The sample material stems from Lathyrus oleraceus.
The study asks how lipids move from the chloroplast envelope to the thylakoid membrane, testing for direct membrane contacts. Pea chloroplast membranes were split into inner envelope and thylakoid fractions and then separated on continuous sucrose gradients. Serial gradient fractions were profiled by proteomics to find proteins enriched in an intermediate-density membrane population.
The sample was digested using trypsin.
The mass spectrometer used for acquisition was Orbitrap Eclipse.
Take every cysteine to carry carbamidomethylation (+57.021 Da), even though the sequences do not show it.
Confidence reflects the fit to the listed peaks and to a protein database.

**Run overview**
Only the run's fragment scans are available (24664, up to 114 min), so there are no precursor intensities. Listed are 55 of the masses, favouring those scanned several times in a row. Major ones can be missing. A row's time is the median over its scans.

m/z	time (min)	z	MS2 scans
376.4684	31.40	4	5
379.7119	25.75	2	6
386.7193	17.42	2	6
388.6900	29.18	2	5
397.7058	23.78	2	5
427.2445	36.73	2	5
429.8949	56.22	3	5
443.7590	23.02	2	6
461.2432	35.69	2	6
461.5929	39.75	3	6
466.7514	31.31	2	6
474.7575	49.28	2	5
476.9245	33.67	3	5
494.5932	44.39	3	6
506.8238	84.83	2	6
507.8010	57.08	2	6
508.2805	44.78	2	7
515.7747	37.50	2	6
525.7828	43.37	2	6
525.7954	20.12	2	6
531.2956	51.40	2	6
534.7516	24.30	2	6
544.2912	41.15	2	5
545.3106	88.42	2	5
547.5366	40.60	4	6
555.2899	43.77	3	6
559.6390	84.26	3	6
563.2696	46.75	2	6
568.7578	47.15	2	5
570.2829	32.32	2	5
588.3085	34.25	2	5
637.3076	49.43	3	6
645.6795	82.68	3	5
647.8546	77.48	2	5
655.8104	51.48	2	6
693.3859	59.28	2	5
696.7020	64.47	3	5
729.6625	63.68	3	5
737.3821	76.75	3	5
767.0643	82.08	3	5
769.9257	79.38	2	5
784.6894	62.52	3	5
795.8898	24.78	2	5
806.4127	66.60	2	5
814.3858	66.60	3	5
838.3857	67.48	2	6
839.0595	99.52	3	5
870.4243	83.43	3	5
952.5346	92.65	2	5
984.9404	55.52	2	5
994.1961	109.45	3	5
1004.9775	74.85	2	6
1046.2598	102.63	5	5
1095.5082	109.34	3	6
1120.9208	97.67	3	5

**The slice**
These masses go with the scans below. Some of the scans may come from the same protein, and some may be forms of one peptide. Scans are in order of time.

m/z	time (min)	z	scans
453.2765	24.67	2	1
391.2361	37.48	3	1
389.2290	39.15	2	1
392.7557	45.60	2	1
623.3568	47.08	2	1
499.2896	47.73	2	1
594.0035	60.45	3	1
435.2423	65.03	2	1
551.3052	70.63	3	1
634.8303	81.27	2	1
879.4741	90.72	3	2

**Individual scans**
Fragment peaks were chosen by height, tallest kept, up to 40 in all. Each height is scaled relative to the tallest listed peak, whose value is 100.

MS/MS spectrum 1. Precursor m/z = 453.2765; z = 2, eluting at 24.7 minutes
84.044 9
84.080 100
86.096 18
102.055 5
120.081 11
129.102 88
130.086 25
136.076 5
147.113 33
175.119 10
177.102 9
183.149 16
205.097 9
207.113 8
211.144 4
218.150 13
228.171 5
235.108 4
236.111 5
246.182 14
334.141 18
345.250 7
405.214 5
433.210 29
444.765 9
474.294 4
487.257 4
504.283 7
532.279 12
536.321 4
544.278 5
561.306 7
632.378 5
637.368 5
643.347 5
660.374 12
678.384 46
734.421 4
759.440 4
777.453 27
Interpretation: KVGFEVVK (0.99)
Peak assignments: 84.080: immonium K-NH3 | 129.102: y1-H2O | 678.384: y6 | 147.113: y1 | 433.210: internal VGFE | 777.453: y7 | 130.086: y1-NH3 | 334.141: internal GFE | 246.182: y2 | 660.374: b6 | 120.081: immonium F | 84.044: immonium E-H2O | 444.765: p-NH3^2 | 345.250: y3 | 561.306: b5 | 643.347: b6-NH3 | 632.378: a6 | 228.171: b2 | 544.278: b5-NH3 | 102.055: immonium E | 759.440: b7 | 474.294: y4 | 211.144: b2-NH3

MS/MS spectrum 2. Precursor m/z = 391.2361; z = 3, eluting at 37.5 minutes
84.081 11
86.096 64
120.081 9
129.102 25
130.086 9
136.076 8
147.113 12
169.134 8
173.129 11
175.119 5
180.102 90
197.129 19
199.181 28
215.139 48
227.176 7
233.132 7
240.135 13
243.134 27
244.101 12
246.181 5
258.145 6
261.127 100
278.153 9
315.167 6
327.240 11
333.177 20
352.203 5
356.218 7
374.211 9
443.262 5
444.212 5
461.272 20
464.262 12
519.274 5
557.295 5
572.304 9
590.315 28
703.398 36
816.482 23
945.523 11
Interpretation: IIEIIEKGEK (0.99)
Peak assignments: 86.096: immonium L/I | 215.139: internal IE-CO | 703.398: y6 | 590.315: y5 | 199.181: a2 | 243.134: internal IE | 129.102: y1-H2O | 816.482: y7 | 333.177: y3 | 461.272: y4 | 147.113: y1 | 464.262: y8-H2O^2 | 84.081: immonium K-NH3 | 945.523: y8 | 572.304: y5-H2O | 130.086: y1-NH3 | 356.218: b3 | 227.176: b2 | 258.145: y2-H2O | 315.167: y3-H2O | 352.203: y6^2 | 444.212: internal EKGE | 443.262: y4-H2O

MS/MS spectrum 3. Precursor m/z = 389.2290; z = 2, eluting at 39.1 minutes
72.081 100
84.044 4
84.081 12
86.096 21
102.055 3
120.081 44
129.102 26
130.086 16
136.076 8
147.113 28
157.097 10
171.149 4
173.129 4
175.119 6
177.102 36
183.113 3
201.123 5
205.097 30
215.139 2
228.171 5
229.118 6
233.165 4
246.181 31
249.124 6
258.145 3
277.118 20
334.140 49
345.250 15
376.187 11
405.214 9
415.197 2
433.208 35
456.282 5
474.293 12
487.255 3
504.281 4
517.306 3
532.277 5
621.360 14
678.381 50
Compared with scan 1, this peptide measures about 128.10 Da lighter. Recurring here: that scan's y1, y2, y3, y4 and y6. Moved by the same mass: scan 1's b5 to 433.208 (b4 here), b6 to 532.277 (b5 here).
Interpretation: VGFEVVK (0.99)
Peak assignments: 72.081: immonium V | 678.381: y6 | 334.140: internal GFE | 120.081: immonium F | 177.102: internal GF-CO | 433.208: b4 | 246.181: y2 | 205.097: internal GF | 147.113: y1 | 129.102: a2 | 277.118: internal FE | 130.086: y1-NH3 | 345.250: y3 | 621.360: y5 | 474.293: y4 | 84.081: immonium K-NH3 | 376.187: internal FEV | 157.097: b2 | 405.214: a4 | 229.118: internal EV | 249.124: internal FE-CO | 532.277: b5 | 228.171: y2-H2O | 456.282: y4-H2O | 201.123: internal EV-CO | 504.281: a5 | 84.044: immonium E-H2O | 102.055: immonium E | 415.197: b4-H2O

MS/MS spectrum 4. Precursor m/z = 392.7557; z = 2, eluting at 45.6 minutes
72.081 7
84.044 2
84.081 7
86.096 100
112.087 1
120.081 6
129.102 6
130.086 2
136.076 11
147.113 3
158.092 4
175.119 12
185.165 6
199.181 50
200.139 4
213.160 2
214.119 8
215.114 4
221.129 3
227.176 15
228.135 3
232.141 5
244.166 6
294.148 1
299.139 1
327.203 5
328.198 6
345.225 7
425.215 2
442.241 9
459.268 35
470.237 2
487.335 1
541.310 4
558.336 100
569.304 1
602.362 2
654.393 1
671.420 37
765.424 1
Interpretation: ILVNLGR (0.99)
Peak assignments: 86.096: immonium L/I | 558.336: y5 | 199.181: a2 | 671.420: y6 | 459.268: y4 | 227.176: b2 | 175.119: y1 | 442.241: y4-NH3 | 214.119: internal VN | 345.225: y3 | 72.081: immonium V | 328.198: y3-NH3 | 185.165: internal LV-CO | 327.203: internal LVN | 232.141: y2 | 158.092: y1-NH3 | 200.139: internal NL-CO | 215.114: y2-NH3 | 541.310: y5-NH3 | 228.135: internal NL | 213.160: internal LV | 654.393: y6-NH3 | 112.087: immonium R-NH3

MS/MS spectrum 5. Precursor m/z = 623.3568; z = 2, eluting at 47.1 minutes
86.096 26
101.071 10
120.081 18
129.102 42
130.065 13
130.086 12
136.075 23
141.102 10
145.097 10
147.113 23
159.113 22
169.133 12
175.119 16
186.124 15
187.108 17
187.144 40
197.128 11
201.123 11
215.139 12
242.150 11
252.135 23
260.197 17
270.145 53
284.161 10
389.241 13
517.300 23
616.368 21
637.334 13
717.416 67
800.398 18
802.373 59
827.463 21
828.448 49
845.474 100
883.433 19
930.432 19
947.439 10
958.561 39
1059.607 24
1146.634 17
Interpretation: VSTIQTVQELK (0.99)
Peak assignments: 845.474: y7 | 717.416: y6 | 270.145: b3-H2O | 828.448: y7-NH3 | 129.102: y1-H2O | 187.144: internal TI-CO | 958.561: y8 | 86.096: immonium L/I | 1059.607: y9 | 147.113: y1 | 517.300: y4 | 159.113: a2 | 827.463: y7-H2O | 616.368: y5 | 1146.634: y10 | 260.197: y2 | 187.108: b2 | 389.241: y3 | 130.086: y1-NH3 | 215.139: internal TI | 201.123: internal TV | 242.150: internal IQ | 197.128: internal TI-H2O | 101.071: immonium Q

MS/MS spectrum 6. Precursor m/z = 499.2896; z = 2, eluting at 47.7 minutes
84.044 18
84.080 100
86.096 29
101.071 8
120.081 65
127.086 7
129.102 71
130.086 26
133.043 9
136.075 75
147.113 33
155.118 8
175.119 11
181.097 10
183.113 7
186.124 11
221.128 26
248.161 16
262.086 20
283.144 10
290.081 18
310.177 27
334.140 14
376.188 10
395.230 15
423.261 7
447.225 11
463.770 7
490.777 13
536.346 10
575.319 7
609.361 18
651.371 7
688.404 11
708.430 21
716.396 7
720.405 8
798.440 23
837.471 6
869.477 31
Interpretation: KAFDLLYK (0.99)
Peak assignments: 84.080: immonium K-NH3 | 136.075: immonium Y | 129.102: y1-H2O | 120.081: immonium F | 147.113: y1 | 869.477: y7 | 86.096: immonium L/I | 310.177: y2 | 130.086: y1-NH3 | 798.440: y6 | 334.140: internal AFD | 490.777: p-NH3^2 | 447.225: internal AFDL | 688.404: b6 | 536.346: y4 | 376.188: internal FDL | 575.319: b5 | 183.113: b2-NH3 | 423.261: y3 | 651.371: y5

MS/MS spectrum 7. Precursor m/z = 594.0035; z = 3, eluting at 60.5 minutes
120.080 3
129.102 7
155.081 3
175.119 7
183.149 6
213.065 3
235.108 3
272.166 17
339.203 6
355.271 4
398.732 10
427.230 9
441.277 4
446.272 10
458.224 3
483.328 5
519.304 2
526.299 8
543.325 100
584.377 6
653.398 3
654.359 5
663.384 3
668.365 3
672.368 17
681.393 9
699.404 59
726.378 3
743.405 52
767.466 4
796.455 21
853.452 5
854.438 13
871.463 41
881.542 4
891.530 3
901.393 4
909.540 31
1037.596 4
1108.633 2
Interpretation: KLIGATDPLQAEPGTIR (0.99)
Peak assignments: 543.325: y5 | 699.404: b7 | 743.405: y7 | 871.463: y8 | 909.540: b9 | 796.455: b8 | 272.166: y5^2 | 672.368: y6 | 854.438: y8-NH3 | 446.272: y4 | 398.732: b8^2 | 427.230: y8-H2O^2 | 681.393: b7-H2O | 526.299: y5-NH3 | 175.119: y1 | 339.203: internal PLQ | 584.377: b6 | 483.328: b5 | 853.452: y8-H2O | 654.359: y6-H2O | 355.271: b3 | 1037.596: b10 | 881.542: a9 | 155.081: internal PG | 726.378: y7-NH3 | 891.530: b9-H2O | 1108.633: b11 | 519.304: b10^2

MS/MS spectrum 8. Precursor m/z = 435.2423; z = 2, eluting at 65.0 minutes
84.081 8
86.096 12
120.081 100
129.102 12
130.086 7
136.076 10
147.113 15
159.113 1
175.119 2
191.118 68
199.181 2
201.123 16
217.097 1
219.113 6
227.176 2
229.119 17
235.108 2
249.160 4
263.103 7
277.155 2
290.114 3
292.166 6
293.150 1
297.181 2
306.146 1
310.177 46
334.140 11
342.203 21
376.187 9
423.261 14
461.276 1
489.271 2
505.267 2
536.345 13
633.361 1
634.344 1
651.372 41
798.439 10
Compared with scan 6, this peptide measures about 128.09 Da lighter. The peaks in common include that scan's y1, y2, y3, y4, y5 and y6.
Interpretation: AFDLLYK (0.99)
Peak assignments: 120.081: immonium F | 191.118: a2 | 310.177: y2 | 651.372: y5 | 342.203: internal DLL | 229.119: internal DL | 201.123: internal DL-CO | 147.113: y1 | 423.261: y3 | 536.345: y4 | 86.096: immonium L/I | 129.102: y1-H2O | 334.140: b3 | 798.439: y6 | 136.076: immonium Y | 376.187: internal FDL | 84.081: immonium K-NH3 | 130.086: y1-NH3 | 263.103: internal FD | 219.113: b2 | 292.166: y2-H2O | 249.160: internal LY-CO | 489.271: internal FDLL | 235.108: internal FD-CO | 199.181: internal LL-CO | 227.176: internal LL | 505.267: internal DLLY | 277.155: internal LY | 633.361: y5-H2O | 306.146: a3 | 634.344: y5-NH3 | 293.150: y2-NH3

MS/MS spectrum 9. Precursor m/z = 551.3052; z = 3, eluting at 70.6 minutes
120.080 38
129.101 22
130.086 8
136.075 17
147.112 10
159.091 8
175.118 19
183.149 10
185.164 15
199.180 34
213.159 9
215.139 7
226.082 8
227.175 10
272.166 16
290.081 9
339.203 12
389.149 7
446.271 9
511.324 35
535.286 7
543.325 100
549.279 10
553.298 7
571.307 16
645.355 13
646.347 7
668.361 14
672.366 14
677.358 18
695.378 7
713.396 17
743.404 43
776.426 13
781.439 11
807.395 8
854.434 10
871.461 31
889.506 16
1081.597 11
Compared with scan 7, the neutral mass is about 128.09 Da lighter. Shared peaks include scan 7's y1, y4, y5, y5^2, y6, y7 and y8. Shifted by that mass: that scan's b3 to 227.175 (b2 here), b7 to 571.307 (b6 here), b8 to 668.361 (b7 here), b9 to 781.439 (b8 here).
Interpretation: LIGATDPLQAEPGTIR (0.99)
Peak assignments: 543.325: y5 | 743.404: y7 | 199.180: a2 | 871.461: y8 | 175.118: y1 | 571.307: b6 | 272.166: y5^2 | 668.361: b7 | 672.366: y6 | 339.203: internal PLQ | 781.439: b8 | 1081.597: y10 | 854.434: y8-NH3 | 227.175: b2 | 446.271: y4 | 215.139: internal TI | 553.298: b6-H2O

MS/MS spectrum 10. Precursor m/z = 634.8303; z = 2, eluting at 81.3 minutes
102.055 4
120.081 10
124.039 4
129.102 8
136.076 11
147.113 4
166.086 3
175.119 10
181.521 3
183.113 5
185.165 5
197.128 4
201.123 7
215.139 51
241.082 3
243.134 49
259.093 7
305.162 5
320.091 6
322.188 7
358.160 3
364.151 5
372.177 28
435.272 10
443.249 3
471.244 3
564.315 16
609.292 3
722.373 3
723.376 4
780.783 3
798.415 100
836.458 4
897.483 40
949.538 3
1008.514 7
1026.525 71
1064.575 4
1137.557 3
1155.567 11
Interpretation: LEEVYAEIFR (0.99)
Peak assignments: 798.415: y6 | 1026.525: y8 | 215.139: a2 | 243.134: b2 | 897.483: y7 | 372.177: b3 | 564.315: y4 | 1155.567: y9 | 136.076: immonium Y | 435.272: y3 | 120.081: immonium F | 175.119: y1 | 322.188: y2 | 1008.514: y8-H2O | 259.093: internal EE | 305.162: y2-NH3 | 364.151: internal YAE | 102.055: immonium E | 241.082: internal EE-H2O | 358.160: internal EEV | 443.249: a4 | 471.244: b4 | 1137.557: y9-H2O

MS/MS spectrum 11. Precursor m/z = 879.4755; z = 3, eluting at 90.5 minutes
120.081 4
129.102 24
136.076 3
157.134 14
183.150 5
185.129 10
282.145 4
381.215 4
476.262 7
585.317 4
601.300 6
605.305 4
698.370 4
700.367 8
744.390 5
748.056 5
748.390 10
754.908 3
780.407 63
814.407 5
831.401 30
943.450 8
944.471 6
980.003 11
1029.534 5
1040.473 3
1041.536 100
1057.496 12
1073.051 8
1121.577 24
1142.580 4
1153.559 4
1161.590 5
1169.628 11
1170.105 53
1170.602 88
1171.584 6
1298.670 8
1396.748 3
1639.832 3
Interpretation: ALIPPSVGYVNENLKPIPEEFGPR (0.99)
Peak assignments: 1041.536: y9 | 1170.602: y21^2 isotope | 780.407: y21^3 | 1170.105: y21^2 | 831.401: y7 | 1121.577: y20^2 | 157.134: a2 | 1169.628: y10 | 980.003: y17^2 | 185.129: b2 | 1073.051: y19^2 | 476.262: y4 | 944.471: y8 | 601.300: internal PPSVGY | 1161.590: y21-NH3^2 | 1029.534: y18^2 | 585.317: y10^2 | 381.215: internal PPSV | 120.081: immonium F | 605.305: y5 | 282.145: internal PPS | 1396.748: y12 | 1639.832: y14 | 136.076: immonium Y

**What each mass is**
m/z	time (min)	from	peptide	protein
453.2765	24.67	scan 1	KVGFEVVK	Methyltransferase (A0A9D4WL31)
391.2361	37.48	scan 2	IIEIIEKGEK	Calnexin homolog (O82709)
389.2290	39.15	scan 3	VGFEVVK	Methyltransferase (A0A9D4WL31)
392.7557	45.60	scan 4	ILVNLGR	peptidylprolyl isomerase (A0A9D5A039)
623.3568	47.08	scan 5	VSTIQTVQELK	peptidylprolyl isomerase (A0A9D5A039)
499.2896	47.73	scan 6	KAFDLLYK	Calnexin homolog (O82709)
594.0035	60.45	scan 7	KLIGATDPLQAEPGTIR	NDPK2
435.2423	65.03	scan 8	AFDLLYK	Calnexin homolog (O82709)
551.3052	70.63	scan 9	LIGATDPLQAEPGTIR	NDPK2
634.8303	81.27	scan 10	LEEVYAEIFR	Methyltransferase (A0A9D4WL31)
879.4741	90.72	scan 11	ALIPPSVGYVNENLKPIPEEFGPR	peptidylprolyl isomerase (A0A9D5AEU5)

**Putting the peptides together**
- Scans 1, 3 and 10: 3 peptides of Methyltransferase (KIW84_050386, A0A9D4WL31). These scans cover residues 207-216 and 270-277 of its 359 residues.
- Scans 2, 6 and 8: 3 peptides of Calnexin homolog (O82709). These scans cover residues 445-452 and 466-475 of its 551 residues.
- Scans 4 and 5: 2 peptides of peptidylprolyl isomerase (KIW84_075608, A0A9D5A039). These scans cover residues 113-119 and 181-191 of its 211 residues.
- Scans 7 and 9: 2 peptides of Nucleoside diphosphate kinase 2, chloroplastic (NDPK2, P47923). These scans cover residues 167-183 of its 230 residues.